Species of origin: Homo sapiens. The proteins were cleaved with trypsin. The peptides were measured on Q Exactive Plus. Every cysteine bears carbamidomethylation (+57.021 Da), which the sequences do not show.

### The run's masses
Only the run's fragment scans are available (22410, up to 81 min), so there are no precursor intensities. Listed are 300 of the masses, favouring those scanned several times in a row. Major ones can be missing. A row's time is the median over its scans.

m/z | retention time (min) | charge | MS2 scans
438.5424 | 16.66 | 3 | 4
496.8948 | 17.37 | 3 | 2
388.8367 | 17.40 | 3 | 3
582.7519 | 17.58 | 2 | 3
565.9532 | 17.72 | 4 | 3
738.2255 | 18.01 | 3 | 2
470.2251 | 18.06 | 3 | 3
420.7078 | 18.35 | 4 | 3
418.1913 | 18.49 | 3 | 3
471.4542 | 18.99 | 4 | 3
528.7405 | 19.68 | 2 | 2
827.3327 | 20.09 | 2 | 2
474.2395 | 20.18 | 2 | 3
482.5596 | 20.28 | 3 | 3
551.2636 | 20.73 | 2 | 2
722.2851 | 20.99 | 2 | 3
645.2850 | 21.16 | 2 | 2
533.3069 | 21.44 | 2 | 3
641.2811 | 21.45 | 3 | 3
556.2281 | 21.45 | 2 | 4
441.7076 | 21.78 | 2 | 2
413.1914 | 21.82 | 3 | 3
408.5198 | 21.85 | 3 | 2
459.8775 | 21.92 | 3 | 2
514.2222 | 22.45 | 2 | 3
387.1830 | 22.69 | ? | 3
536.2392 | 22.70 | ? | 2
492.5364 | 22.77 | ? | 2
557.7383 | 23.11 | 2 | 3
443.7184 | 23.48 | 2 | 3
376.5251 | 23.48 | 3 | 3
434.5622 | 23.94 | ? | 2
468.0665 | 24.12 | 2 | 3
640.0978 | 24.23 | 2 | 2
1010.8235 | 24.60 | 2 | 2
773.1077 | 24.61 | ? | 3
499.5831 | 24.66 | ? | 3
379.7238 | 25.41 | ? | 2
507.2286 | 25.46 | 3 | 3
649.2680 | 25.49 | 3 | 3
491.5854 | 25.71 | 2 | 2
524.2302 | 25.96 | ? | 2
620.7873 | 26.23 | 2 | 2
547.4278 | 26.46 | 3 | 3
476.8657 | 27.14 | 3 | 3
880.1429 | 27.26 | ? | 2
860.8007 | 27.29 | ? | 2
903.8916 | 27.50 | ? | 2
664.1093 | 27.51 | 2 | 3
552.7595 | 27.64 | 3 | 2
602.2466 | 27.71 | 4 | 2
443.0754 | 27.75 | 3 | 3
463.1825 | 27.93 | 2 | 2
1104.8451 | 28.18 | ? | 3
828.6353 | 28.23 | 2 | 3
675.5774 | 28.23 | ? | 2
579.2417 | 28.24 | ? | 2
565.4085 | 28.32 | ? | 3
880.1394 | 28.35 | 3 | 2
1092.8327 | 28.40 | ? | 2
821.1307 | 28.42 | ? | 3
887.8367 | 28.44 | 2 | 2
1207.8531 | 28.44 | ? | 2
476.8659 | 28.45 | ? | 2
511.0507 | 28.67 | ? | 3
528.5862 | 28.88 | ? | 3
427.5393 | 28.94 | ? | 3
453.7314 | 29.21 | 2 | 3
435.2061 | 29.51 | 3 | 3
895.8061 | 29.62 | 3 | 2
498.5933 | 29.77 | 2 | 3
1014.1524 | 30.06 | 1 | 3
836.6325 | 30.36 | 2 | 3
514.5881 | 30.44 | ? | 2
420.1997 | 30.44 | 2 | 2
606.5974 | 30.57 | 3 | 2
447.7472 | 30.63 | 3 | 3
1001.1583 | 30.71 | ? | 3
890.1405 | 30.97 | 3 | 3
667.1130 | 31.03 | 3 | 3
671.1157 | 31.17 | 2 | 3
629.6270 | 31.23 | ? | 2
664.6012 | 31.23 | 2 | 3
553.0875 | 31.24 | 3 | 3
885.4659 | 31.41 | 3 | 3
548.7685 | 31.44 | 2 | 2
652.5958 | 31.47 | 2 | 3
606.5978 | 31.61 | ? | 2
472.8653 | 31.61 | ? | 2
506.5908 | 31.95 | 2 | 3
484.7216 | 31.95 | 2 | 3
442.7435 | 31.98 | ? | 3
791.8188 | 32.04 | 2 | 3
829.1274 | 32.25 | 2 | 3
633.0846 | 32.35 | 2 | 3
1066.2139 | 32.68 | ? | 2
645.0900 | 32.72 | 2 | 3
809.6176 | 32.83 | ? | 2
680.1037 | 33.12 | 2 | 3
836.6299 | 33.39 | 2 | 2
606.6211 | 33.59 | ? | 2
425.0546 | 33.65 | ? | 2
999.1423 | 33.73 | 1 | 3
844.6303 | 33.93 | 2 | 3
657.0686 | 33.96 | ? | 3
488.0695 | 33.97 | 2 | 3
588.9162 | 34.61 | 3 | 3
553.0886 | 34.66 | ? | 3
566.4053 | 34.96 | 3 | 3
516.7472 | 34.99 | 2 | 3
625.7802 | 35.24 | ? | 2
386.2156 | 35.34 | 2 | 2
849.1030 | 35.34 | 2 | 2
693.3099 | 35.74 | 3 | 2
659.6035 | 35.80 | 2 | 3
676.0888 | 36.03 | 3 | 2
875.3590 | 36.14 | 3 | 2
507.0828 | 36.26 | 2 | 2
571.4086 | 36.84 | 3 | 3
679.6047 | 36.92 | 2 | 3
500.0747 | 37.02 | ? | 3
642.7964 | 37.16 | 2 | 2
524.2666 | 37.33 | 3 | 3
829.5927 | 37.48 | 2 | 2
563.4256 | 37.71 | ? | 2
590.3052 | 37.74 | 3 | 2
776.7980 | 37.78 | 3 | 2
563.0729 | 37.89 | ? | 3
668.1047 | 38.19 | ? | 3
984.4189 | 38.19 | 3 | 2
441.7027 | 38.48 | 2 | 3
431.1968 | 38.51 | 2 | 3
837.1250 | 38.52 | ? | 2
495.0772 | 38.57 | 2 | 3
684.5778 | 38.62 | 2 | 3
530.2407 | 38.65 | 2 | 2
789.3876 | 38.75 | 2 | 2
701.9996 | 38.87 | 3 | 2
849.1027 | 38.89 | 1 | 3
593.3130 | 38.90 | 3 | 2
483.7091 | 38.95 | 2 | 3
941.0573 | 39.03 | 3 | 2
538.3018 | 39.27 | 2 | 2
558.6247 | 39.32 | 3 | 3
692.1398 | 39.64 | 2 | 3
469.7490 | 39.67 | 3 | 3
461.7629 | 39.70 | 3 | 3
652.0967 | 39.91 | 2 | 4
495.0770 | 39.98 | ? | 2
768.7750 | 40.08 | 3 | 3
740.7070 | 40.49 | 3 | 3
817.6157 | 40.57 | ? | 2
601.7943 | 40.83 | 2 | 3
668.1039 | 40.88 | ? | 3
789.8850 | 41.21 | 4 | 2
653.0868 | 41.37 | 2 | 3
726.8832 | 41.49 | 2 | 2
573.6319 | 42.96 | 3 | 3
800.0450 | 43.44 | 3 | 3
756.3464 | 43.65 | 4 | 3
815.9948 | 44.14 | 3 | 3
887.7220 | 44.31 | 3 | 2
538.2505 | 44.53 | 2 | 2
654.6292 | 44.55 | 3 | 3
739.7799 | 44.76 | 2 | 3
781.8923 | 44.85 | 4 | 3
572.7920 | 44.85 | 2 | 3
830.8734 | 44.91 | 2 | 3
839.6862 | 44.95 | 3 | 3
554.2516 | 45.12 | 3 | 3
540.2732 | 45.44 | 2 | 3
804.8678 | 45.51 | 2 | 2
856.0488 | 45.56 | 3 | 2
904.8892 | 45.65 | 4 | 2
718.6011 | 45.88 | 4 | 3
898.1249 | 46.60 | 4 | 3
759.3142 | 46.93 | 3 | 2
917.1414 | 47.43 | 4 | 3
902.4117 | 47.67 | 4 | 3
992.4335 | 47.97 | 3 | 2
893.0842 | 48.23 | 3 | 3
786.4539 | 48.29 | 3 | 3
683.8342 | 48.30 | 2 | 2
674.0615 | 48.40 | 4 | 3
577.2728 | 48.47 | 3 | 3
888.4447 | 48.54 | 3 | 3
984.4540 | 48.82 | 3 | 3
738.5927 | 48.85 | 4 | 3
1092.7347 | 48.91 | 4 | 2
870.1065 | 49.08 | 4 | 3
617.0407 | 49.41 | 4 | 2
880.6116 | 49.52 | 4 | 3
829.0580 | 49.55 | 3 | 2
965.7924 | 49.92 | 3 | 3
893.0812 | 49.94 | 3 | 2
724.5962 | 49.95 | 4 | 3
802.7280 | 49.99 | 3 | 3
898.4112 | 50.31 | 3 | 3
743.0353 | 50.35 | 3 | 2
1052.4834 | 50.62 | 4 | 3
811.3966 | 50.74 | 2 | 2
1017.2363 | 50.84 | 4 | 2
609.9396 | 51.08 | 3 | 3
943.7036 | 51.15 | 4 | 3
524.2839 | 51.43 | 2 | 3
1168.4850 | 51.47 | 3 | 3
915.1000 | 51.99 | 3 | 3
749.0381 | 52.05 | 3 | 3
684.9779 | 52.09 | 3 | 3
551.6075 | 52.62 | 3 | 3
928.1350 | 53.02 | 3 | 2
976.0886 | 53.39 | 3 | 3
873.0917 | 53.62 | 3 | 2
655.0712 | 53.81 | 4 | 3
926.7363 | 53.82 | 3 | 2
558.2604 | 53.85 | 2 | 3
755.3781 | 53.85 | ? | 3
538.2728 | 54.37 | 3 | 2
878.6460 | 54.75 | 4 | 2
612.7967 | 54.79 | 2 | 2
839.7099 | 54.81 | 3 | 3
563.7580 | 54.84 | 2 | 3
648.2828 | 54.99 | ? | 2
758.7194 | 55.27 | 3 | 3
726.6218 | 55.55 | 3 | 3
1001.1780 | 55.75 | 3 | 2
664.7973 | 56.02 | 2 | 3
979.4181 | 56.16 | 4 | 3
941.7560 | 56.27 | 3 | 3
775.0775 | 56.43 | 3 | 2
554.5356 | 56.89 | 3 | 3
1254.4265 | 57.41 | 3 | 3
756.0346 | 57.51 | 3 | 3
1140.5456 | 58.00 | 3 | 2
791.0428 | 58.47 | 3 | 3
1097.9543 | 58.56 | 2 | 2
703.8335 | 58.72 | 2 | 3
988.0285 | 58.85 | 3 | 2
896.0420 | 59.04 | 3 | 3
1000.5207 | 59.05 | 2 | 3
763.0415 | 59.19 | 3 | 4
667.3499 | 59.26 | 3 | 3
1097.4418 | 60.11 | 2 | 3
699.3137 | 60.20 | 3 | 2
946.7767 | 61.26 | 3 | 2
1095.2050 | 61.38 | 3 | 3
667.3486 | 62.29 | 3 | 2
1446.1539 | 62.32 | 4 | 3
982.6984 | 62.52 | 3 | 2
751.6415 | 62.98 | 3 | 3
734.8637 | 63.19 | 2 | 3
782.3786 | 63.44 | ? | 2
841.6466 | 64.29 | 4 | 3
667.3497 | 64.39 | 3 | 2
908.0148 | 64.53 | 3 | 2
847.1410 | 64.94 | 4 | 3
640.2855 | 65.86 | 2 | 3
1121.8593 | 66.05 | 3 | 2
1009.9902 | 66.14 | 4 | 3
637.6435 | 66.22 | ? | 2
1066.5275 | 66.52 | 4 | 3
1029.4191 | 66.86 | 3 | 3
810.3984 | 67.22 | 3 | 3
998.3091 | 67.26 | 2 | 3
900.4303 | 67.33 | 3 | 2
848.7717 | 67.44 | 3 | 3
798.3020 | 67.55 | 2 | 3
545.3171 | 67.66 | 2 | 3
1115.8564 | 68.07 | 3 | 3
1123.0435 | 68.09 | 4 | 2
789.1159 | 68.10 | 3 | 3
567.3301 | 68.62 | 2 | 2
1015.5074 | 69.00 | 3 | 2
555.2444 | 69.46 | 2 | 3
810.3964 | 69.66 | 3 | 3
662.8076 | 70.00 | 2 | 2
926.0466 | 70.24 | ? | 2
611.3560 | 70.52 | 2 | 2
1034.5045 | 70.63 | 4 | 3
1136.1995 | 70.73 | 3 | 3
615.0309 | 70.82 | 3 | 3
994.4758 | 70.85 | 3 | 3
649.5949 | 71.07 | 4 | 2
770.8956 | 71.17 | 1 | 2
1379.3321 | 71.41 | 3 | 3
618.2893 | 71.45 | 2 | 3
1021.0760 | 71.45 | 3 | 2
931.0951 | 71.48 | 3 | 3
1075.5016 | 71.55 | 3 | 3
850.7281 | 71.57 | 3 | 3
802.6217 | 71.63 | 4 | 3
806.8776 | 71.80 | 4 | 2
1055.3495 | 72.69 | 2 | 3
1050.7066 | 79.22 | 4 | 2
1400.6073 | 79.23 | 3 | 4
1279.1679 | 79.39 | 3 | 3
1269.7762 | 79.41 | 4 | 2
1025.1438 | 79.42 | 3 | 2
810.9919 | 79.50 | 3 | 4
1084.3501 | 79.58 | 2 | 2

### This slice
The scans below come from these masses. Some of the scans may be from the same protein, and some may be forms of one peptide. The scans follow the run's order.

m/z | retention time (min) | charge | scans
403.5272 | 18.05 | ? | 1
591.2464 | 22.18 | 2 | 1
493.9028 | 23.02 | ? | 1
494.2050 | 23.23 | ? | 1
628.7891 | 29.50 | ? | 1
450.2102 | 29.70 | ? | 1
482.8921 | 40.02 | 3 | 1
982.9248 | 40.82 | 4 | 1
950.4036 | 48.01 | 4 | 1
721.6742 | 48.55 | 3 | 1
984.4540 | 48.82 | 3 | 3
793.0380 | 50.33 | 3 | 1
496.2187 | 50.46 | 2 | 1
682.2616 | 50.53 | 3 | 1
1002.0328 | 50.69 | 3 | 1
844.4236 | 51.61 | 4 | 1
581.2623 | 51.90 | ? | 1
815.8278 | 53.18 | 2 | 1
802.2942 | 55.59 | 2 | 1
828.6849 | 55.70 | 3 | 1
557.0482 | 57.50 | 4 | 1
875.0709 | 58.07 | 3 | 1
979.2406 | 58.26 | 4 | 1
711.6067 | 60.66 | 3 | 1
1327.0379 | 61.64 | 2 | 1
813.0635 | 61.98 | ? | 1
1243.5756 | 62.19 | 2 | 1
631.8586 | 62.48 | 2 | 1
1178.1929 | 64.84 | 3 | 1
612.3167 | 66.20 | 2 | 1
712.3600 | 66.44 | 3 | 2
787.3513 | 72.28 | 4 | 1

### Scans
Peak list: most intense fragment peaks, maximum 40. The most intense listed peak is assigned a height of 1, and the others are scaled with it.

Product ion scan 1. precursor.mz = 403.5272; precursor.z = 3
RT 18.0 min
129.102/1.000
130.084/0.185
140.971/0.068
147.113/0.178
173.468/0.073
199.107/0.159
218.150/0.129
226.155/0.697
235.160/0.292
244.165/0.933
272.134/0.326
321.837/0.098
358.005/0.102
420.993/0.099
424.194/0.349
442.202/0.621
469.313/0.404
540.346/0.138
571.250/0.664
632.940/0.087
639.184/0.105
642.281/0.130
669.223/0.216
Call: RDS(+79.97)TEAPKPK
ID confidence: medium, 75%
Lower-ranked matches: RDST(+79.97)EAPKPK, very low, 20%
Too few site-determining ions to place the modification firmly.
Explained peaks for the first candidate: 147.11 y1 | 244.17 y2 | 469.31 y4 | 235.16 y4^2 | 540.35 y5 | 272.13 b2 | 669.22 b5 | 129.10 y1-H2O | 130.08 y1-NH3 | 226.16 y2-H2O | 442.20 b4-H3PO4 | 571.25 b5-H3PO4 | 642.28 b6-H3PO4

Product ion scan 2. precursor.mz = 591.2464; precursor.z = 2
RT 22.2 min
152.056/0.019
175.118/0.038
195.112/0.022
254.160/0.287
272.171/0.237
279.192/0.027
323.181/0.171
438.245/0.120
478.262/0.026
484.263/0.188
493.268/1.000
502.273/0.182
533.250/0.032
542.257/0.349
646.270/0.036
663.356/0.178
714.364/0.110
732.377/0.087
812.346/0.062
Call: RPS(+79.97)PQPS(+79.97)PR
ID confidence: high, 99%
Lower-ranked matches: nothing close
Explained peaks: 175.12 y1 | 272.17 y2 | 254.16 b2 | 646.27 b5 | 438.25 y4-H3PO4 | 663.36 y6-H3PO4 | 323.18 b3-H3PO4 | 812.35 b7-H3PO4 | 542.26 precursor-H3PO4^2

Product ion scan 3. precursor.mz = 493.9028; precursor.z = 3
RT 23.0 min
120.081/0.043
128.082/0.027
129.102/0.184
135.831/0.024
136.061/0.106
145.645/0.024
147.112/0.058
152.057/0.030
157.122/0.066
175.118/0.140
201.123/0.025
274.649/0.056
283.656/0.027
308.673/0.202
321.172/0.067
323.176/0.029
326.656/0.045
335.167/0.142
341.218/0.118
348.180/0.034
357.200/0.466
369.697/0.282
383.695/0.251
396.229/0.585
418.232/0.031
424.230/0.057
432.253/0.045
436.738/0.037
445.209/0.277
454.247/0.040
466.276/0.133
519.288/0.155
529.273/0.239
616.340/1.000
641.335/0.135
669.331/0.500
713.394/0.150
Call: KREDS(+79.97)APPSSVAR
ID confidence: high, 99%
Lower-ranked matches: nothing close
Explained peaks: 175.12 y1 | 432.25 y4 | 519.29 y5 | 616.34 y6 | 308.67 y6^2 | 713.39 y7 | 357.20 y7^2 | 529.27 b4 | 396.23 b3-H2O | 669.33 b6-H3PO4 | 335.17 b6-H3PO4^2 | 383.70 b7-H3PO4^2

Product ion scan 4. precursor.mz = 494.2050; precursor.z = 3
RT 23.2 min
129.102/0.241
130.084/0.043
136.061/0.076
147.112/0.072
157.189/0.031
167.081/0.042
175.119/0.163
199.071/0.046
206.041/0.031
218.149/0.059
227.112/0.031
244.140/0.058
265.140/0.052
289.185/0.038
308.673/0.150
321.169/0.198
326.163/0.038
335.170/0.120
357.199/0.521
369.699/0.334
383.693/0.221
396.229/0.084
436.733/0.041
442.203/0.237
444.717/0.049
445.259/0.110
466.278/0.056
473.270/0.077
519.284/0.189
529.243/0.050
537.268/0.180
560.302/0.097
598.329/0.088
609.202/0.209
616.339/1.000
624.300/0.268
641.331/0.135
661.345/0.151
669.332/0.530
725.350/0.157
Call: SRS(+79.97)ESETSTM(+15.99)AAK
ID confidence: fairly high, 95%
Lower-ranked matches: nothing close
Explained peaks: 147.11 y1 | 218.15 y2 | 289.19 y3 | 537.27 y5 | 624.30 y6 | 725.35 y7 | 244.14 b2 | 129.10 y1-H2O | 130.08 y1-NH3 | 473.27 y5-CH4SO | 560.30 y6-CH4SO | 661.35 y7-CH4SO | 227.11 b2-NH3 | 442.20 b4-H3PO4 | 609.20 b5-H2O

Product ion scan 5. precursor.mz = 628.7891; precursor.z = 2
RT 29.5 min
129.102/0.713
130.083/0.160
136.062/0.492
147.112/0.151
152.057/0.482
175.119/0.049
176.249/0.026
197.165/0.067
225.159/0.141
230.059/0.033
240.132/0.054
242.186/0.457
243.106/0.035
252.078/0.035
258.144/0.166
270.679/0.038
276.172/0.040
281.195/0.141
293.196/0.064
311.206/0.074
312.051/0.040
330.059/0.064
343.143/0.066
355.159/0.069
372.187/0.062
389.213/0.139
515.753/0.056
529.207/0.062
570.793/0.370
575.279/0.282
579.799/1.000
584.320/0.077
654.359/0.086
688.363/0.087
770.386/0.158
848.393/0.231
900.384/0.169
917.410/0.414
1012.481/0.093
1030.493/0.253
Call: KLS(+79.97)CLGENQK
ID confidence: high, 99%
Lower-ranked matches: nothing close
Explained peaks: 147.11 y1 | 389.21 y3 | 575.28 y5 | 688.36 y6 | 848.39 y7 | 242.19 b2 | 129.10 y1-H2O | 258.14 y2-NH3 | 372.19 y3-NH3 | 917.41 y8-H3PO4 | 1030.49 y9-H3PO4 | 515.75 y9-H3PO4^2 | 225.16 b2-NH3 | 311.21 b3-H3PO4 | 584.32 b5-H3PO4 | 770.39 b7-H3PO4 | 1012.48 b9-H3PO4 | 579.80 precursor-H3PO4^2

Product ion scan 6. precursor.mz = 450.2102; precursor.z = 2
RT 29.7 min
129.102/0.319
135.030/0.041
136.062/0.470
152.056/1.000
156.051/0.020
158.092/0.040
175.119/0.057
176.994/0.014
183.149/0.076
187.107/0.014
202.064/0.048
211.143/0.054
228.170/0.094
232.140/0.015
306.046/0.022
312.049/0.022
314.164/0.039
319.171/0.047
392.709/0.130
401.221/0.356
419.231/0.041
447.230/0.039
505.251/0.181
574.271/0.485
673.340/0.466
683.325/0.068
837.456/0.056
Call: KVS(+79.97)WSGR
ID confidence: high, 99%
Lower-ranked matches: nothing close
Explained peaks: 175.12 y1 | 232.14 y2 | 319.17 y3 | 505.25 y4 | 228.17 b2 | 158.09 y1-NH3 | 574.27 y5-H3PO4 | 673.34 y6-H3PO4 | 211.14 b2-NH3 | 314.16 b6-H3PO4^2 | 401.22 precursor-H3PO4^2

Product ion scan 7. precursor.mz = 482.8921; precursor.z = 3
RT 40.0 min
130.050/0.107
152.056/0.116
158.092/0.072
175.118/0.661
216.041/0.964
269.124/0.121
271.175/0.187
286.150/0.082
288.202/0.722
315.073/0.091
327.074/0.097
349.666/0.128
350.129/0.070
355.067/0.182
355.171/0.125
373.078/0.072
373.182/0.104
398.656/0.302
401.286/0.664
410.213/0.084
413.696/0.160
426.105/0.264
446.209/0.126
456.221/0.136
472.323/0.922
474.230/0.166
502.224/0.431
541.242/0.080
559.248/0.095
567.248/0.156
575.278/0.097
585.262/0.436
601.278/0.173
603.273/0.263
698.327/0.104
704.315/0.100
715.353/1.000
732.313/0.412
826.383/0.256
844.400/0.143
Call: ERSETEY(+79.97)ALLR
ID confidence: high, 99%
Lower-ranked matches: nothing close
Explained peaks: 175.12 y1 | 288.20 y2 | 401.29 y3 | 472.32 y4 | 715.35 y5 | 844.40 y6 | 286.15 b2 | 373.18 b3 | 502.22 b4 | 603.27 b5 | 732.31 b6 | 158.09 y1-NH3 | 271.18 y2-NH3 | 698.33 y5-NH3 | 349.67 y5-NH3^2 | 826.38 y6-H2O | 413.70 y6-H2O^2 | 269.12 b2-NH3 | 355.17 b3-H2O | 585.26 b5-H2O | 474.23 a4 | 575.28 a5 | 704.32 a6 | 315.07 int. Y(+79.97)A | 355.07 int. EY(+79.97)-H2O | 373.08 int. EY(+79.97) | 541.24 int. Y(+79.97)ALL | 216.04 imm Y(ph)

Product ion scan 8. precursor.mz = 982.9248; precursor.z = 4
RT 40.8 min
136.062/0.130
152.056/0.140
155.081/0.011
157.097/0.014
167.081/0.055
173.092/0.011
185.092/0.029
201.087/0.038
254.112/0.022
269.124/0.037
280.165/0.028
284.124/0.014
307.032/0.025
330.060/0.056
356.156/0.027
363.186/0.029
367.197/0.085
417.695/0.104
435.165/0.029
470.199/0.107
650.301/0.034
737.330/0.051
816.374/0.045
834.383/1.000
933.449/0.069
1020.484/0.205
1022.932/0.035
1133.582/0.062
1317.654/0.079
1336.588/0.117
Call: AETASQSQRS(+79.97)PISDNSGCDAPGNSNPSLSVPSSAESEK
ID confidence: low, 50%
Lower-ranked matches: AETASQS(+79.97)QRSPISDNSGCDAPGNSNPSLSVPSSAESEK, very low, 10%; AETAS(+79.97)QSQRSPISDNSGCDAPGNSNPSLSVPSSAESEK, very low, 10%; AET(+79.97)ASQSQRSPISDNSGCDAPGNSNPSLSVPSSAESEK, very low, 10%
Too few site-determining ions to place the modification firmly.
Explained peaks for the first candidate: 363.19 y3 | 650.30 y6 | 737.33 y7 | 834.38 y8 | 417.70 y8^2 | 933.45 y9 | 1020.48 y10 | 1317.65 y13 | 201.09 b2 | 1336.59 b12 | 816.37 y8-H2O | 284.12 b3-H2O | 1022.93 b20-H3PO4^2 | 173.09 a2 | 155.08 int. PG | 157.10 int. PS-CO | 167.08 int. PS-H2O | 185.09 int. PS | 269.12 int. PGN | 356.16 int. PGNS | 470.20 int. PGNSN

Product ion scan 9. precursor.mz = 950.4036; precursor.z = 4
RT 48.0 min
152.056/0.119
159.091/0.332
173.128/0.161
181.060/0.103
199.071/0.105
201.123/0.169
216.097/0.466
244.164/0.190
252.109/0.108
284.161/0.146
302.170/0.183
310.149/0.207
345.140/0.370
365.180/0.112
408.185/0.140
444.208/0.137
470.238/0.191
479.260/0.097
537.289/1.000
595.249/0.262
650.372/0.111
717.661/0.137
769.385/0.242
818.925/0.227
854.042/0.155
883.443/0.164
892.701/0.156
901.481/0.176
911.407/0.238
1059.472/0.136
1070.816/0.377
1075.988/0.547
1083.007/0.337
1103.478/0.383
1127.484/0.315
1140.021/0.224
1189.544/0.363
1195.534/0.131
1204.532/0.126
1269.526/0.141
Call: SQEVSSTSNQENEN(+0.98)GS(+79.97)GSEEVCYTVINHIPHQR isolated at M+1
ID confidence: very low, 35%
Lower-ranked matches: SQEVSSTSN(+0.98)QENENGS(+79.97)GSEEVCYTVINHIPHQR isolated at M+1, very low, 25%; SQEVSSTSNQEN(+0.98)ENGS(+79.97)GSEEVCYTVINHIPHQR isolated at M+1, very low, 20%; SQEVSSTSNQ(+0.98)ENENGS(+79.97)GSEEVCYTVINHIPHQR isolated at M+1, very low, 5%
Explained peaks for the first candidate: 537.29 y4 | 650.37 y5 | 901.48 y7 | 769.39 y12^2 | 818.93 y13^2 | 883.44 y14^2 | 1103.48 y18^2 | 216.10 b2 | 345.14 b3 | 444.21 b4 | 1083.01 y19-H3PO4^2 | 199.07 b2-NH3 | 173.13 int. TV-CO | 201.12 int. TV | 252.11 int. NH

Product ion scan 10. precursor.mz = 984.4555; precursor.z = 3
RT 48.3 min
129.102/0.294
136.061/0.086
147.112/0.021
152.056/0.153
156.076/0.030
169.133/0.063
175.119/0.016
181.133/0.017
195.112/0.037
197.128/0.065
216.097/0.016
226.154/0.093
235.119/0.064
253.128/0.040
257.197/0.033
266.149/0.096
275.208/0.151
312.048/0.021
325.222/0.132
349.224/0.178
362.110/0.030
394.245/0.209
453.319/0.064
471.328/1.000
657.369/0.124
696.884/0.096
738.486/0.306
Call: no peptide assigned

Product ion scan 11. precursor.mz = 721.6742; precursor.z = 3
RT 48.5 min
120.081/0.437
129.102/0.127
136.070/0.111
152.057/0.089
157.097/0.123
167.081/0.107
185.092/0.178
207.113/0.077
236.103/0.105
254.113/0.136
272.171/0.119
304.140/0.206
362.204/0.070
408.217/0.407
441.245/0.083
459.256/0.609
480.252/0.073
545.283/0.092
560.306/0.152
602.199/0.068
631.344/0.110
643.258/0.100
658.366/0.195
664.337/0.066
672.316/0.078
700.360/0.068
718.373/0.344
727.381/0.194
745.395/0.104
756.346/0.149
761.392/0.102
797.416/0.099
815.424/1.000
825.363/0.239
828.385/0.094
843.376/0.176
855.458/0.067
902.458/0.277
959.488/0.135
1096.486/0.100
Call: S(+79.97)PHQLLSPSSFSPSATPSQK
ID confidence: high, 99%
Lower-ranked matches: nothing close
Explained peaks: 362.20 y3 | 459.26 y4 | 560.31 y5 | 631.34 y6 | 718.37 y7 | 815.42 y8 | 408.22 y8^2 | 902.46 y9 | 643.26 b5 | 756.35 b6 | 843.38 b7 | 129.10 y1-H2O | 441.25 y4-H2O | 700.36 y7-H2O | 797.42 y8-H2O | 167.08 b2-H3PO4 | 304.14 b3-H3PO4 | 545.28 b5-H3PO4 | 658.37 b6-H3PO4 | 745.40 b7-H3PO4 | 825.36 b7-H2O | 1096.49 b10-H2O | 157.10 int. SP-CO | 185.09 int. SP | 120.08 imm F

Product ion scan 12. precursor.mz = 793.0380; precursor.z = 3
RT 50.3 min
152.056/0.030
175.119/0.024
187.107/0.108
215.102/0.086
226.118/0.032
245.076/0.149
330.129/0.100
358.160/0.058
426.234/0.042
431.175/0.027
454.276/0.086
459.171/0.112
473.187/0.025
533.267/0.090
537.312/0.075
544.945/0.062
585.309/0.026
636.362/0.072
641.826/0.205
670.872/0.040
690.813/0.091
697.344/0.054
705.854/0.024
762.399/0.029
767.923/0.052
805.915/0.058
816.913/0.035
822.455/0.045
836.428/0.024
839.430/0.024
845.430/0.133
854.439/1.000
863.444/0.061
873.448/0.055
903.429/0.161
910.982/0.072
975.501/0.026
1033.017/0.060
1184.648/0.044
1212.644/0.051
Call: DVDELPSLQPSVGS(+79.97)PSRPSSSR
ID confidence: medium, 75%
Lower-ranked matches: DVDELPSLQPS(+79.97)VGSPSRPSSSR, very low, 20%
Too few site-determining ions to place the modification firmly.
Explained peaks for the first candidate: 175.12 y1 | 533.27 y5 | 873.45 y8 | 690.81 y13^2 | 903.43 y17^2 | 215.10 b2 | 330.13 b3 | 459.17 b4 | 641.83 y13-H3PO4^2 | 705.85 y14-H3PO4^2 | 762.40 y15-H3PO4^2 | 805.92 y16-H3PO4^2 | 854.44 y17-H3PO4^2 | 910.98 y18-H3PO4^2 | 975.50 y19-H3PO4^2 | 1033.02 y20-H3PO4^2 | 187.11 a2 | 431.18 a4 | 226.12 int. QP | 245.08 int. DE | 358.16 int. DEL | 426.23 int. PSLQ

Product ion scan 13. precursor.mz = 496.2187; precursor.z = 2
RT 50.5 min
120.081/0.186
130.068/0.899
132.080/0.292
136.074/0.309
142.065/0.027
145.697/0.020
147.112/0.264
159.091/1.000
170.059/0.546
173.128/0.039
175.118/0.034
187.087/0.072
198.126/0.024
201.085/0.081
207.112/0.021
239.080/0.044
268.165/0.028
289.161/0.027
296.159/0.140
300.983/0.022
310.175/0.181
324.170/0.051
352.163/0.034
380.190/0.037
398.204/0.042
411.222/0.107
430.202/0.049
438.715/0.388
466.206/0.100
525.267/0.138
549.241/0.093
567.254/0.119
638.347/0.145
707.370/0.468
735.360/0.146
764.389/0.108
Call: WS(+79.97)LNTYK
ID confidence: high, 99%
Lower-ranked matches: nothing close
Explained peaks: 147.11 y1 | 310.18 y2 | 411.22 y3 | 525.27 y4 | 638.35 y5 | 707.37 y6-H3PO4 | 136.07 imm Y | 159.09 imm W

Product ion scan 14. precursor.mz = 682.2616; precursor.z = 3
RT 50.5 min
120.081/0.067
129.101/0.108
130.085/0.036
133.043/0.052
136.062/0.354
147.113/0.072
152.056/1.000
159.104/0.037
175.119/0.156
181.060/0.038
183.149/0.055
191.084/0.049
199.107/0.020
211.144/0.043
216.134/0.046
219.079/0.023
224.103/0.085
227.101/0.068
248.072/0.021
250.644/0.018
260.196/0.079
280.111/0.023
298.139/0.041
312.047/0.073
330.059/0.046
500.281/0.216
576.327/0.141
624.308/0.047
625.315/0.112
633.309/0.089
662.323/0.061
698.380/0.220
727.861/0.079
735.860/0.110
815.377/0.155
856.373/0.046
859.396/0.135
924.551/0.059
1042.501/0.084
Call: MSCFS(+79.97)RPSM(+15.99)S(+79.97)PTPLDR
ID confidence: very low, 35%
Lower-ranked matches: MSCFSRPS(+79.97)M(+15.99)S(+79.97)PTPLDR, very low, 35%; MS(+79.97)CFSRPSM(+15.99)S(+79.97)PTPLDR, very low, 10%
Too few site-determining ions to place the modification firmly.
Explained peaks for the first candidate: 175.12 y1 | 500.28 y4 | 250.64 y4^2 | 698.38 y6 | 219.08 b2 | 191.08 a2 | 120.08 imm F | 133.04 imm C(cam)

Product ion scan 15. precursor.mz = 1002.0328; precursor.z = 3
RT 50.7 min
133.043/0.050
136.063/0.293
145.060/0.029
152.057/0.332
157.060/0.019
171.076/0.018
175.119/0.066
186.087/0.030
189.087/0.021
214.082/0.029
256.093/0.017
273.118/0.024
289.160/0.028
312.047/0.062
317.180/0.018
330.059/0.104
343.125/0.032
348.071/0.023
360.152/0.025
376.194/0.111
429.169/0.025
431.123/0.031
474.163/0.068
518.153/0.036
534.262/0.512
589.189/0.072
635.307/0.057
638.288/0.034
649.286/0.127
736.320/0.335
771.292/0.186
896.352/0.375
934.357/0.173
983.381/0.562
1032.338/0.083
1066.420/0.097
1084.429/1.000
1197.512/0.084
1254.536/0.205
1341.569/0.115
Call: ASDS(+79.97)MDSLYSGQS(+79.97)SSSGITSCSDGTSNR
ID confidence: very low, 15%
Lower-ranked matches: AS(+79.97)DSMDSLYSGQS(+79.97)SSSGITSCSDGTSNR, very low, 10%; ASDS(+79.97)MDSLYSGQSS(+79.97)SSGITSCSDGTSNR, very low, 10%; ASDS(+79.97)MDS(+79.97)LYSGQSSSSGITSCSDGTSNR, very low, 10%
Too few site-determining ions to place the modification firmly.
Explained peaks for the first candidate: 175.12 y1 | 289.16 y2 | 376.19 y3 | 534.26 y5 | 649.29 y6 | 736.32 y7 | 896.35 y8 | 983.38 y9 | 1084.43 y10 | 1197.51 y11 | 1254.54 y12 | 1341.57 y13 | 934.36 y18^2 | 360.15 y7-NH3^2 | 1066.42 y10-H2O | 256.09 b3-H2O | 343.13 b4-H3PO4 | 474.16 b5-H3PO4 | 589.19 b6-H3PO4 | 1032.34 b9-H2O | 145.06 int. SG | 171.08 int. TS-H2O | 186.09 int. GQ | 189.09 int. TS | 273.12 int. SGQ | 133.04 imm C(cam)

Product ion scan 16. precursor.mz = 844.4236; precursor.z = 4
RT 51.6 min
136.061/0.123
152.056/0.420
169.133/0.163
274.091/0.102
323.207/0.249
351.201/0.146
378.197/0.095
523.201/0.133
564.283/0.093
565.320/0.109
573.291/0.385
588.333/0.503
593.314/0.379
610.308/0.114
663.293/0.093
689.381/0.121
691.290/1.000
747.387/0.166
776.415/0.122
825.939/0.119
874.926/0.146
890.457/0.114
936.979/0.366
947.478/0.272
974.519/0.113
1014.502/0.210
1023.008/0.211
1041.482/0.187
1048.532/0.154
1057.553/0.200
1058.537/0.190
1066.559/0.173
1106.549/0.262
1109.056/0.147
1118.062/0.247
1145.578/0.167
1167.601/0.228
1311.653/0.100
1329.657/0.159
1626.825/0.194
Call: RAS(+79.97)AGPAPGPVVTAEGLHPSLPSPTGNSTPLGSSK
ID confidence: fairly high, 90%
Lower-ranked matches: nothing close
Explained peaks: 378.20 y4 | 588.33 y6 | 689.38 y7 | 776.42 y8 | 890.46 y9 | 947.48 y10 | 1048.53 y11 | 1145.58 y12 | 573.29 y12^2 | 1329.66 y14 | 1626.83 y17 | 1118.06 y23^2 | 1167.60 y24^2 | 523.20 b5 | 691.29 b7 | 1041.48 b11 | 874.93 b18^2 | 564.28 y12-H2O^2 | 1311.65 y14-H2O | 1023.01 y21-H2O^2 | 1058.54 y22-H2O^2 | 1109.06 y23-H2O^2 | 593.31 b7-H3PO4 | 747.39 b9-H3PO4 | 825.94 b18-H3PO4^2 | 974.52 b21-H3PO4^2 | 1014.50 b21-H2O^2 | 1066.56 b23-H3PO4^2 | 1106.55 b23-H2O^2 | 663.29 a7 | 351.20 int. PGPV

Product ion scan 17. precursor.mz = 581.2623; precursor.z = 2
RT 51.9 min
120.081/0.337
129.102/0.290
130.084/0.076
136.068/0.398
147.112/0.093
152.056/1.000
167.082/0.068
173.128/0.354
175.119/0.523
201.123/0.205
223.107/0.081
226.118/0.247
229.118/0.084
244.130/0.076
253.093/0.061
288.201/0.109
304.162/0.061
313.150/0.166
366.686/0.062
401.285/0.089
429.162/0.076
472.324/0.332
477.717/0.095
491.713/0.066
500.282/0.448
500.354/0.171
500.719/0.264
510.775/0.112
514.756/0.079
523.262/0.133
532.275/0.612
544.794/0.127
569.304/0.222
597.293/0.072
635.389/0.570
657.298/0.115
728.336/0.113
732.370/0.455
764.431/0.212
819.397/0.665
Against scan 7, the neutral mass is about 285.14 Da lighter. Recurring here: that scan's y1, y2, y3 and y4.
Call: S(+79.97)ETEYALLR
ID confidence: fairly high, 85%
Lower-ranked matches: SET(+79.97)EYALLR, very low, 10%
Too few site-determining ions to place the modification firmly.
Explained peaks for the first candidate: 175.12 y1 | 288.20 y2 | 401.29 y3 | 472.32 y4 | 635.39 y5 | 764.43 y6 | 429.16 b4-H3PO4 | 532.28 precursor-H3PO4^2

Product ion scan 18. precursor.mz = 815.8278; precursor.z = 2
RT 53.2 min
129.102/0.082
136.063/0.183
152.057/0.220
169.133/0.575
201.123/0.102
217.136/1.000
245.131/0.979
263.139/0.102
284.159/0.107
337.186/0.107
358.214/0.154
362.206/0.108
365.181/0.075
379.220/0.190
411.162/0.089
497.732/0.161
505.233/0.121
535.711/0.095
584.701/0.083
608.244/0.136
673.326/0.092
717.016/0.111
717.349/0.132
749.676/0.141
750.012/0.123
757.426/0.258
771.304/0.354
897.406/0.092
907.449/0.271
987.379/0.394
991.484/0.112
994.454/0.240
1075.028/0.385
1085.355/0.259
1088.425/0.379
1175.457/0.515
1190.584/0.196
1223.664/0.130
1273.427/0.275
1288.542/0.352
Call: LMLSTSEYS(+79.97)QS(+79.97)PK
ID confidence: high, 98%
Lower-ranked matches: nothing close
Explained peaks: 411.16 y3 | 1085.36 y8 | 1273.43 y10 | 245.13 b2 | 358.21 b3 | 129.10 y1-H2O | 608.24 y5-H3PO4 | 771.30 y6-H3PO4 | 987.38 y8-H3PO4 | 1088.43 y9-H3PO4 | 584.70 y9-H2O^2 | 1175.46 y10-H3PO4 | 1288.54 y11-H3PO4 | 994.45 b9-H3PO4 | 217.14 a2 | 201.12 int. LS

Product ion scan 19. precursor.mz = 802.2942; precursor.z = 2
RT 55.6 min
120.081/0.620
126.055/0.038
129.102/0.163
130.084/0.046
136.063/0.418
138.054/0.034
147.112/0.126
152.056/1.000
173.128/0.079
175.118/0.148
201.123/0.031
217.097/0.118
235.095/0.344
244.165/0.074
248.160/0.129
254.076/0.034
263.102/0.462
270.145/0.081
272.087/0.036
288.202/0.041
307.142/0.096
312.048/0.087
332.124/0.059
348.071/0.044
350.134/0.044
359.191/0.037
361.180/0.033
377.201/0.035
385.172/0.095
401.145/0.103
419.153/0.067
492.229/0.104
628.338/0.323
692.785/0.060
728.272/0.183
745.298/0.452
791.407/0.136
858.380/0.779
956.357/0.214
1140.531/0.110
Call: FDSSLLS(+79.97)S(+79.97)DDETK
ID confidence: fairly high, 85%
Lower-ranked matches: FDSS(+79.97)LLS(+79.97)SDDETK, very low, 10%; FDSS(+79.97)LLSS(+79.97)DDETK, very low, 5%
Too few site-determining ions to place the modification firmly.
Explained peaks for the first candidate: 147.11 y1 | 248.16 y2 | 377.20 y3 | 492.23 y4 | 263.10 b2 | 350.13 b3 | 129.10 y1-H2O | 130.08 y1-NH3 | 359.19 y3-H2O | 956.36 y8-H3PO4 | 332.12 b3-H2O | 419.15 b4-H2O | 120.08 imm F

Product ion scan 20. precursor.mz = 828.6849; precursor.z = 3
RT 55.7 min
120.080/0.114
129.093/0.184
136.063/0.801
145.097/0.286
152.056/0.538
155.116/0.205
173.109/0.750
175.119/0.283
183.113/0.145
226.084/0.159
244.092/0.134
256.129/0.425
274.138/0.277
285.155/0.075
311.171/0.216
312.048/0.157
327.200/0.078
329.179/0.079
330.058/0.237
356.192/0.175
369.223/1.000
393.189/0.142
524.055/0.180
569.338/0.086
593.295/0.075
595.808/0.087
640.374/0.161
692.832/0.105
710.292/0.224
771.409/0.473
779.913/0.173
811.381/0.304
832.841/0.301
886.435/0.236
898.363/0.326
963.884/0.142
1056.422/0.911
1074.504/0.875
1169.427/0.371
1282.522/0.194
Call: TATVGGAMMGSTHIY(+79.97)DMSTVMSR
ID confidence: high, 99%
Lower-ranked matches: nothing close
Explained peaks: 175.12 y1 | 393.19 y3 | 811.38 y7 | 1169.43 y9 | 1282.52 y10 | 710.29 y11^2 | 832.84 y14^2 | 898.36 y15^2 | 963.88 y16^2 | 1056.42 y19^2 | 274.14 b3 | 256.13 b3-H2O | 145.10 a2 | 285.16 int. VGGA | 329.18 int. ATVG

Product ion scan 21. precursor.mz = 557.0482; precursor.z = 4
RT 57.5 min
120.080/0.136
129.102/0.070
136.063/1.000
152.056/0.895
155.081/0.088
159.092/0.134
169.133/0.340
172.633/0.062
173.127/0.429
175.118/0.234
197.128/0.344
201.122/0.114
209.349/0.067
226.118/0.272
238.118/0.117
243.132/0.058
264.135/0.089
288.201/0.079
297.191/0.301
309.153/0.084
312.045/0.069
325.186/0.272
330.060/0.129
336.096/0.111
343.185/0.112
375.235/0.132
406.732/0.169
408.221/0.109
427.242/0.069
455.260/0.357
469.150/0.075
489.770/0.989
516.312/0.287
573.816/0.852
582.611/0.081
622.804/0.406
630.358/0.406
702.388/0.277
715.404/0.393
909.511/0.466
Call: TVFPGAVPVLPAS(+79.97)PPPKDSLR
ID confidence: high, 99%
Lower-ranked matches: nothing close
Explained peaks: 175.12 y1 | 288.20 y2 | 375.24 y3 | 715.40 y6 | 406.73 y7^2 | 909.51 y8 | 455.26 y8^2 | 622.80 y11^2 | 201.12 b2 | 489.77 y9-H3PO4^2 | 573.82 y11-H3PO4^2 | 630.36 y12-H3PO4^2 | 173.13 a2 | 155.08 int. PG | 169.13 int. VP-CO | 197.13 int. VP | 226.12 int. PGA | 325.19 int. PGAV | 336.10 int. PAS(+79.97) | 120.08 imm F

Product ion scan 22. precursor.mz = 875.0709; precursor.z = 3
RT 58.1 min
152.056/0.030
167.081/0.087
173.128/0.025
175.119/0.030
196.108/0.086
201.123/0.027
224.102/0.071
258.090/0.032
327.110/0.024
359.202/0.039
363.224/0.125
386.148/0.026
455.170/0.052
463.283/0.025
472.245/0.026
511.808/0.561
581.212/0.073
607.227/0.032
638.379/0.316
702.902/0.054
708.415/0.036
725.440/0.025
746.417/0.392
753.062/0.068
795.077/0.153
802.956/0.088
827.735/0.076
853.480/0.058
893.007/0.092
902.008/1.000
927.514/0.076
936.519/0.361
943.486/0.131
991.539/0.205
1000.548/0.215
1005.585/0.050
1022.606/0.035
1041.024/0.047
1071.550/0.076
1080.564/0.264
Call: TS(+79.97)PCQS(+79.97)PTISEGPVPSLPIRPSR
ID confidence: medium, 75%
Lower-ranked matches: T(+79.97)SPCQS(+79.97)PTISEGPVPSLPIRPSR, very low, 20%
Too few site-determining ions to place the modification firmly.
Explained peaks for the first candidate: 175.12 y1 | 359.20 y3 | 725.44 y6 | 363.22 y6^2 | 463.28 y8^2 | 1022.61 y9 | 511.81 y9^2 | 638.38 y12^2 | 702.90 y13^2 | 746.42 y14^2 | 802.96 y15^2 | 853.48 y16^2 | 902.01 y17^2 | 708.42 y6-NH3 | 1005.59 y9-NH3 | 893.01 y17-H2O^2 | 936.52 y18-H3PO4^2 | 1000.55 y19-H3PO4^2 | 1041.02 y19-NH3^2 | 1080.56 y20-H3PO4^2 | 173.13 int. IS-CO | 201.12 int. IS | 258.09 int. PC | 386.15 int. PCQ

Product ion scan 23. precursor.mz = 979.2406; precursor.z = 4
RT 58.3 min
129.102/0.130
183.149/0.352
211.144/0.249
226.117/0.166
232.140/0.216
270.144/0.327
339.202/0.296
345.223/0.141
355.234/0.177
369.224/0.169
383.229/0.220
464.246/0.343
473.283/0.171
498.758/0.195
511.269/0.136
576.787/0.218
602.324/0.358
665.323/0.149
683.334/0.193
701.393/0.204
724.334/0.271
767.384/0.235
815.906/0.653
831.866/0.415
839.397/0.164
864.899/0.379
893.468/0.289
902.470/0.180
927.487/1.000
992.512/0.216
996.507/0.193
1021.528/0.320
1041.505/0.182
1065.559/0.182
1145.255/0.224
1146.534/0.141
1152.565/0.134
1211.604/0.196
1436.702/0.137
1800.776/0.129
Call: TAPLPPASQTTPLQMALNGKPAPPPQSQS(+79.97)PEVEQLGR
ID confidence: fairly high, 90%
Lower-ranked matches: nothing close
Explained peaks: 232.14 y2 | 345.22 y3 | 473.28 y4 | 602.32 y5 | 701.39 y6 | 927.49 y8 | 464.25 y8^2 | 864.90 y15^2 | 1041.51 y19^2 | 270.14 b3 | 383.23 b4 | 1065.56 b11 | 996.51 y9-H3PO4 | 498.76 y9-H3PO4^2 | 1211.60 y11-H3PO4 | 1436.70 y13-H3PO4 | 767.38 y14-H3PO4^2 | 815.91 y15-H3PO4^2 | 992.51 y19-H3PO4^2 | 355.23 a4 | 183.15 int. PL-CO | 211.14 int. PL | 226.12 int. PQ | 339.20 int. PLQ

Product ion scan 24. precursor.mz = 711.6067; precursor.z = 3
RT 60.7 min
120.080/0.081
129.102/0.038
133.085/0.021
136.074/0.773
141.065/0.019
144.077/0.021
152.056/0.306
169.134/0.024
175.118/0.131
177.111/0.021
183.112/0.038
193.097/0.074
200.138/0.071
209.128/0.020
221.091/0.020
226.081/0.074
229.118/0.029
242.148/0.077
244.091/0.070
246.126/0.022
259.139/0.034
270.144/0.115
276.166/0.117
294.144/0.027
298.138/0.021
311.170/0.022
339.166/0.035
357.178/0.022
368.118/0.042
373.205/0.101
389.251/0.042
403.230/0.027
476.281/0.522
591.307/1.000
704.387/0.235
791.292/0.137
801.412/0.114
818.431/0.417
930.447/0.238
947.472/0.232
Call: SS(+79.97)LSS(+79.97)NDDGYENIDSLTR
ID confidence: very low, 35%
Lower-ranked matches: S(+79.97)SLSS(+79.97)NDDGYENIDSLTR, very low, 30%; SS(+79.97)LS(+79.97)SNDDGYENIDSLTR, very low, 5%; SSLS(+79.97)S(+79.97)NDDGYENIDSLTR, very low, 5%
Too few site-determining ions to place the modification firmly.
Explained peaks for the first candidate: 175.12 y1 | 276.17 y2 | 389.25 y3 | 476.28 y4 | 591.31 y5 | 704.39 y6 | 818.43 y7 | 947.47 y8 | 368.12 b3 | 259.14 y2-NH3 | 801.41 y7-NH3 | 930.45 y8-NH3 | 270.14 b3-H3PO4 | 357.18 b4-H3PO4 | 193.10 int. GY-CO | 221.09 int. GY | 226.08 int. EN-H2O | 229.12 int. ID | 244.09 int. EN | 136.07 imm Y

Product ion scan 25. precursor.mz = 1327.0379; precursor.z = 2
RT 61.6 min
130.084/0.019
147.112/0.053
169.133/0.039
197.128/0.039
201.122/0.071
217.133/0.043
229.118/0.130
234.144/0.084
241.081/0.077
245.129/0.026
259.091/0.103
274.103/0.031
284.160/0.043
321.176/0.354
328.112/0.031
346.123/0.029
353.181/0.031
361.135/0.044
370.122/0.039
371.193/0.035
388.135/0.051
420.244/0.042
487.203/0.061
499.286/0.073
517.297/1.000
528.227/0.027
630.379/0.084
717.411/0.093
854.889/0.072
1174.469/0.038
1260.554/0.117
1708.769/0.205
Call: VEEESTGDPFGFDS(+79.97)DDESLPVSSK
ID confidence: fairly high, 85%
Lower-ranked matches: nothing close
Explained peaks: 147.11 y1 | 234.14 y2 | 321.18 y3 | 420.24 y4 | 517.30 y5 | 630.38 y6 | 717.41 y7 | 229.12 b2 | 487.20 b4 | 130.08 y1-NH3 | 499.29 y5-H2O | 1260.55 y12-H3PO4 | 1708.77 y16-H3PO4 | 854.89 y16-H3PO4^2 | 201.12 a2 | 169.13 int. PV-CO | 197.13 int. PV | 217.13 int. PF-CO | 241.08 int. EE-H2O | 245.13 int. PF | 259.09 int. EE | 274.10 int. TGD | 284.16 int. PVS | 328.11 int. EES-H2O | 346.12 int. EES | 361.14 int. STGD | 370.12 int. EEE-H2O | 371.19 int. PVSS | 388.14 int. EEE

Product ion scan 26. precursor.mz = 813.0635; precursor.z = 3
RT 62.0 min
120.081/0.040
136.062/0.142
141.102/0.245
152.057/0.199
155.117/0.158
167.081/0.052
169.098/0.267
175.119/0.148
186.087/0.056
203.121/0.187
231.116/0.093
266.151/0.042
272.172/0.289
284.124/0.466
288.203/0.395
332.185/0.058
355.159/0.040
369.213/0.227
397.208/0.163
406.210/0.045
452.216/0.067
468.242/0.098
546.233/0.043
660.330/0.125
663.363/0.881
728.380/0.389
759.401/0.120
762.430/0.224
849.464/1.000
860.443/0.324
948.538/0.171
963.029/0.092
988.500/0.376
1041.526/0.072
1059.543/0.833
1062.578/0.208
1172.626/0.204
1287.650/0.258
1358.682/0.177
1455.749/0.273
Call: VMDS(+79.97)PERPVVNANVSVPLMFR
ID confidence: fairly high, 90%
Lower-ranked matches: nothing close
Explained peaks: 175.12 y1 | 663.36 y5 | 332.19 y5^2 | 762.43 y6 | 849.46 y7 | 948.54 y8 | 1062.58 y9 | 963.03 y17^2 | 231.12 b2 | 546.23 b9^2 | 203.12 a2 | 120.08 imm F

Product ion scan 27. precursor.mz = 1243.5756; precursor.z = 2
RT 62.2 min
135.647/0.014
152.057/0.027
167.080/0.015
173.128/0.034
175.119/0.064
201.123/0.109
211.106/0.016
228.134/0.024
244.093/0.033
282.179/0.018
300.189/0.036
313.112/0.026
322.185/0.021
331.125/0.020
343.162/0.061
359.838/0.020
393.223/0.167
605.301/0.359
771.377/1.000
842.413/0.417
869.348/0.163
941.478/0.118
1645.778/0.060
Call: SLVQDSLSTNSSDLVAPS(+79.97)PDAFR
ID confidence: fairly high, 90%
Lower-ranked matches: nothing close
Explained peaks: 175.12 y1 | 322.19 y2 | 393.22 y3 | 605.30 y5 | 869.35 y7 | 201.12 b2 | 300.19 b3 | 771.38 y7-H3PO4 | 842.41 y8-H3PO4 | 941.48 y9-H3PO4 | 1645.78 y16-H3PO4 | 282.18 b3-H2O | 173.13 a2 | 228.13 int. VQ | 244.09 int. QD | 313.11 int. QDS-H2O | 331.13 int. QDS | 343.16 int. VQD

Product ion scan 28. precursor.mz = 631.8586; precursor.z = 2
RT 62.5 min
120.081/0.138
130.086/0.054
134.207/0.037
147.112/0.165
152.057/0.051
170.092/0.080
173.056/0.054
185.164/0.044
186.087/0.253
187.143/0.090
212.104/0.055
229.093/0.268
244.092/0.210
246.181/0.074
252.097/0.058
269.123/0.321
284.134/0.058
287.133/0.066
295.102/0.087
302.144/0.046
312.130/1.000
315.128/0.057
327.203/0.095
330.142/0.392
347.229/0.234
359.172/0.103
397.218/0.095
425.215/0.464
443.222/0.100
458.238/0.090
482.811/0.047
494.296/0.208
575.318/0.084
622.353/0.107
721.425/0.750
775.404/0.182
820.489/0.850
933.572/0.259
Call: (+43.01)-GQTLVVQFTVK
ID confidence: fairly high, 90%
Lower-ranked matches: nothing close
Explained peaks: 147.11 y1 | 246.18 y2 | 347.23 y3 | 494.30 y4 | 622.35 y5 | 721.43 y6 | 820.49 y7 | 933.57 y8 | 229.09 b2 | 330.14 b3 | 443.22 b4 | 130.09 y1-NH3 | 312.13 b3-H2O | 425.22 b4-H2O | 302.14 a3 | 327.20 int. VVQ | 120.08 imm F

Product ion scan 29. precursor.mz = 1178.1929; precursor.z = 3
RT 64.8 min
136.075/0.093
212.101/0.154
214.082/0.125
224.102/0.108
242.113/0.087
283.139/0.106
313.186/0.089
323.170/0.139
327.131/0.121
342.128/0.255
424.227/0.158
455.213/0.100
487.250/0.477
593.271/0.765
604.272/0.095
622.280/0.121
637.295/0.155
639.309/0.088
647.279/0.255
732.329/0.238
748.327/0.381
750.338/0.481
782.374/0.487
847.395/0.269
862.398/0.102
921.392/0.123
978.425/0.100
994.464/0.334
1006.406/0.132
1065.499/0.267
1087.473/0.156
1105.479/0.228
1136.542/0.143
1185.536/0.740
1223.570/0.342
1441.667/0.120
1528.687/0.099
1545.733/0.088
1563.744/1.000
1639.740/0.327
Call: no reliable match

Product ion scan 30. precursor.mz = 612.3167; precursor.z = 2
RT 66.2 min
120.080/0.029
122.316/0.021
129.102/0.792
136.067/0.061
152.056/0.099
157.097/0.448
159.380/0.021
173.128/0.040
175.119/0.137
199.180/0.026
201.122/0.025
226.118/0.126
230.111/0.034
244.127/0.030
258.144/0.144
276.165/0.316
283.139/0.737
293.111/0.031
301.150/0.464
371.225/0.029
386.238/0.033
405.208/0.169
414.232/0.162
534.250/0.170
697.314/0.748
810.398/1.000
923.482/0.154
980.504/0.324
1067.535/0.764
Call: KEYIDGLETR
ID confidence: low, 60%
Lower-ranked matches: nothing close
Explained peaks: 175.12 y1 | 276.17 y2 | 405.21 y3 | 258.14 b2

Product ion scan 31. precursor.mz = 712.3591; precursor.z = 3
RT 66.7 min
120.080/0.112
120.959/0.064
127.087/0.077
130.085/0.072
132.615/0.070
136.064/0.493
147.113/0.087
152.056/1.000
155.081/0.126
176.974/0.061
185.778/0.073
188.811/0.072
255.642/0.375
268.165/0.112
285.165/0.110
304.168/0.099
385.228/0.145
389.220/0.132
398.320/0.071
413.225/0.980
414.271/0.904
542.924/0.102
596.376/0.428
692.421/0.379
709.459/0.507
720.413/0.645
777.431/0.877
Call: RQQPPLGPSS(+79.97)SLLS(+79.97)LPGLK
ID confidence: low, 40%
Lower-ranked matches: RQQPPLGPS(+79.97)SSLLS(+79.97)LPGLK, very low, 30%; RQQPPLGPSSS(+79.97)LLS(+79.97)LPGLK, very low, 30%
Too few site-determining ions to place the modification firmly.
Explained peaks for the first candidate: 147.11 y1 | 414.27 y4 | 285.17 b2 | 413.23 b3 | 255.64 b4^2 | 304.17 b5^2 | 720.41 b6 | 777.43 b7 | 389.22 b7^2 | 130.09 y1-NH3 | 596.38 y6-H3PO4 | 709.46 y7-H3PO4 | 385.23 a3 | 692.42 a6 | 127.09 int. GP-CO | 155.08 int. GP | 268.17 int. PLG

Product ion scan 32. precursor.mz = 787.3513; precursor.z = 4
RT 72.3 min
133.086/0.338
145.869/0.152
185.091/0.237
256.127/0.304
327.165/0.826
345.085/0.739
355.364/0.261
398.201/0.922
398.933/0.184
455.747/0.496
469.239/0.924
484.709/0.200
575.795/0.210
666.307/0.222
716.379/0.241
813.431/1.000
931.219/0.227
Call: (+42.01)-AAAAAALSGAGT(+79.97)PPAGGGAGGGGAGGGGS(+79.97)PPGGWAVAR
ID confidence: very low, 35%
Lower-ranked matches: (+42.01)-AAAAAALS(+79.97)GAGTPPAGGGAGGGGAGGGGS(+79.97)PPGGWAVAR, very low, 15%; (+42.01)-AAAAAALS(+79.97)GAGT(+79.97)PPAGGGAGGGGAGGGGSPPGGWAVAR, very low, 10%
Too few site-determining ions to place the modification firmly.
Explained peaks for the first candidate: 716.38 y7 | 813.43 y8 | 455.75 y9^2 | 185.09 b2 | 256.13 b3 | 327.17 b4 | 398.20 b5 | 469.24 b6

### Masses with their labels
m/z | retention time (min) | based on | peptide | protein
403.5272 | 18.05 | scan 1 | RDS(+79.97)TEAPKPK (site uncertain) | INTS1
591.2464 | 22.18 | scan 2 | RPS(+79.97)PQPS(+79.97)PR | SRRM2
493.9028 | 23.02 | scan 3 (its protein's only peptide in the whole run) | KREDS(+79.97)APPSSVAR | GTPBP4 (rests on one peptide)
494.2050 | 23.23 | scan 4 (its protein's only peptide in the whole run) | SRS(+79.97)ESETSTM(+15.99)AAK | ARK2N (rests on one peptide)
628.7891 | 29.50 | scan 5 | KLS(+79.97)CLGENQK | GCSAML
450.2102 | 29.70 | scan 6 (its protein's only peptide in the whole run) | KVS(+79.97)WSGR | CLCN7 (rests on one peptide)
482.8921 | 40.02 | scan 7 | ERSETEY(+79.97)ALLR | GCSAML
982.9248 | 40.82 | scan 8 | AETASQSQRS(+79.97)PISDNSGCDAPGNSNPSLSVPSSAESEK (only a guess) | SCAF11, if the peptide is right
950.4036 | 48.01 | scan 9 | SQEVSSTSNQENEN(+0.98)GS(+79.97)GSEEVCYTVINHIPHQR isolated at M+1 (uncertain) | GCSAML
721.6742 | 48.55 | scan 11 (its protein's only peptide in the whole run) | S(+79.97)PHQLLSPSSFSPSATPSQK | POLA2 (rests on one peptide)
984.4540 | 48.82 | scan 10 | no label | -
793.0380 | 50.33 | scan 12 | DVDELPSLQPSVGS(+79.97)PSRPSSSR (site uncertain) | STRN
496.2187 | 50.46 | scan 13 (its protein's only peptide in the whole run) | WS(+79.97)LNTYK | ARFIP1 (rests on one peptide)
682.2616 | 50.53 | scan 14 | MSCFS(+79.97)RPSM(+15.99)S(+79.97)PTPLDR (only a guess) | SRRM2, if the peptide is right
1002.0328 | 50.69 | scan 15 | ASDS(+79.97)MDSLYSGQS(+79.97)SSSGITSCSDGTSNR (only a guess) | SAMSN1, if the peptide is right
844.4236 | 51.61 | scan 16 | RAS(+79.97)AGPAPGPVVTAEGLHPSLPSPTGNSTPLGSSK | TBC1D10B
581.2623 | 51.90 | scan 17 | S(+79.97)ETEYALLR (site uncertain) | GCSAML
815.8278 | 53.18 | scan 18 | LMLSTSEYS(+79.97)QS(+79.97)PK | TP53BP1
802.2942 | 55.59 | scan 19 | FDSSLLS(+79.97)S(+79.97)DDETK (site uncertain) | ERCC5
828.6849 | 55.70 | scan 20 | TATVGGAMMGSTHIY(+79.97)DMSTVMSR | SF3B2
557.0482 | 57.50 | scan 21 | TVFPGAVPVLPAS(+79.97)PPPKDSLR | EPS15L1
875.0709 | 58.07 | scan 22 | TS(+79.97)PCQS(+79.97)PTISEGPVPSLPIRPSR (site uncertain) | SYNJ1
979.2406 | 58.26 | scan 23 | TAPLPPASQTTPLQMALNGKPAPPPQSQS(+79.97)PEVEQLGR | NUP98
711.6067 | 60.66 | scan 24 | SS(+79.97)LSS(+79.97)NDDGYENIDSLTR (only a guess) | GCSAML, if the peptide is right
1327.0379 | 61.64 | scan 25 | VEEESTGDPFGFDS(+79.97)DDESLPVSSK | WAPL
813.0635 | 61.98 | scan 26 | VMDS(+79.97)PERPVVNANVSVPLMFR | SPICE1
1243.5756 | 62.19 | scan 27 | SLVQDSLSTNSSDLVAPS(+79.97)PDAFR | TP53BP1
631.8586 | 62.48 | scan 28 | (+43.01)-GQTLVVQFTVK | CALR
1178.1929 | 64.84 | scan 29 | no label | -
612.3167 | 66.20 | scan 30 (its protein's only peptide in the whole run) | KEYIDGLETR (uncertain) | CREB3L3, if the peptide is right (rests on one peptide)
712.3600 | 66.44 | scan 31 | RQQPPLGPSS(+79.97)SLLS(+79.97)LPGLK (site uncertain) | TBC1D10B
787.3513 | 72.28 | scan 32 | (+42.01)-AAAAAALSGAGT(+79.97)PPAGGGAGGGGAGGGGS(+79.97)PPGGWAVAR (only a guess) | FOXK2, if the peptide is right

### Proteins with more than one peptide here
- Scans 5, 7, 9 and 17: 4 peptides of Germinal center-associated signaling and motility-like protein (GCSAML, Q5JQS6). These scans cover residues 8-17, 47-79 and 104-114 of its 135 residues. Scan 24 may belong here too.
- Scans 16 and 31: 2 peptides of TBC1 domain family member 10B (TBC1D10B, Q4KMP7). These scans cover residues 648-666 and 685-719 of its 808 residues.
- Scans 18 and 27: 2 peptides of TP53-binding protein 1 (TP53BP1, Q12888). These scans cover residues 349-371 and 515-527 of its 1972 residues.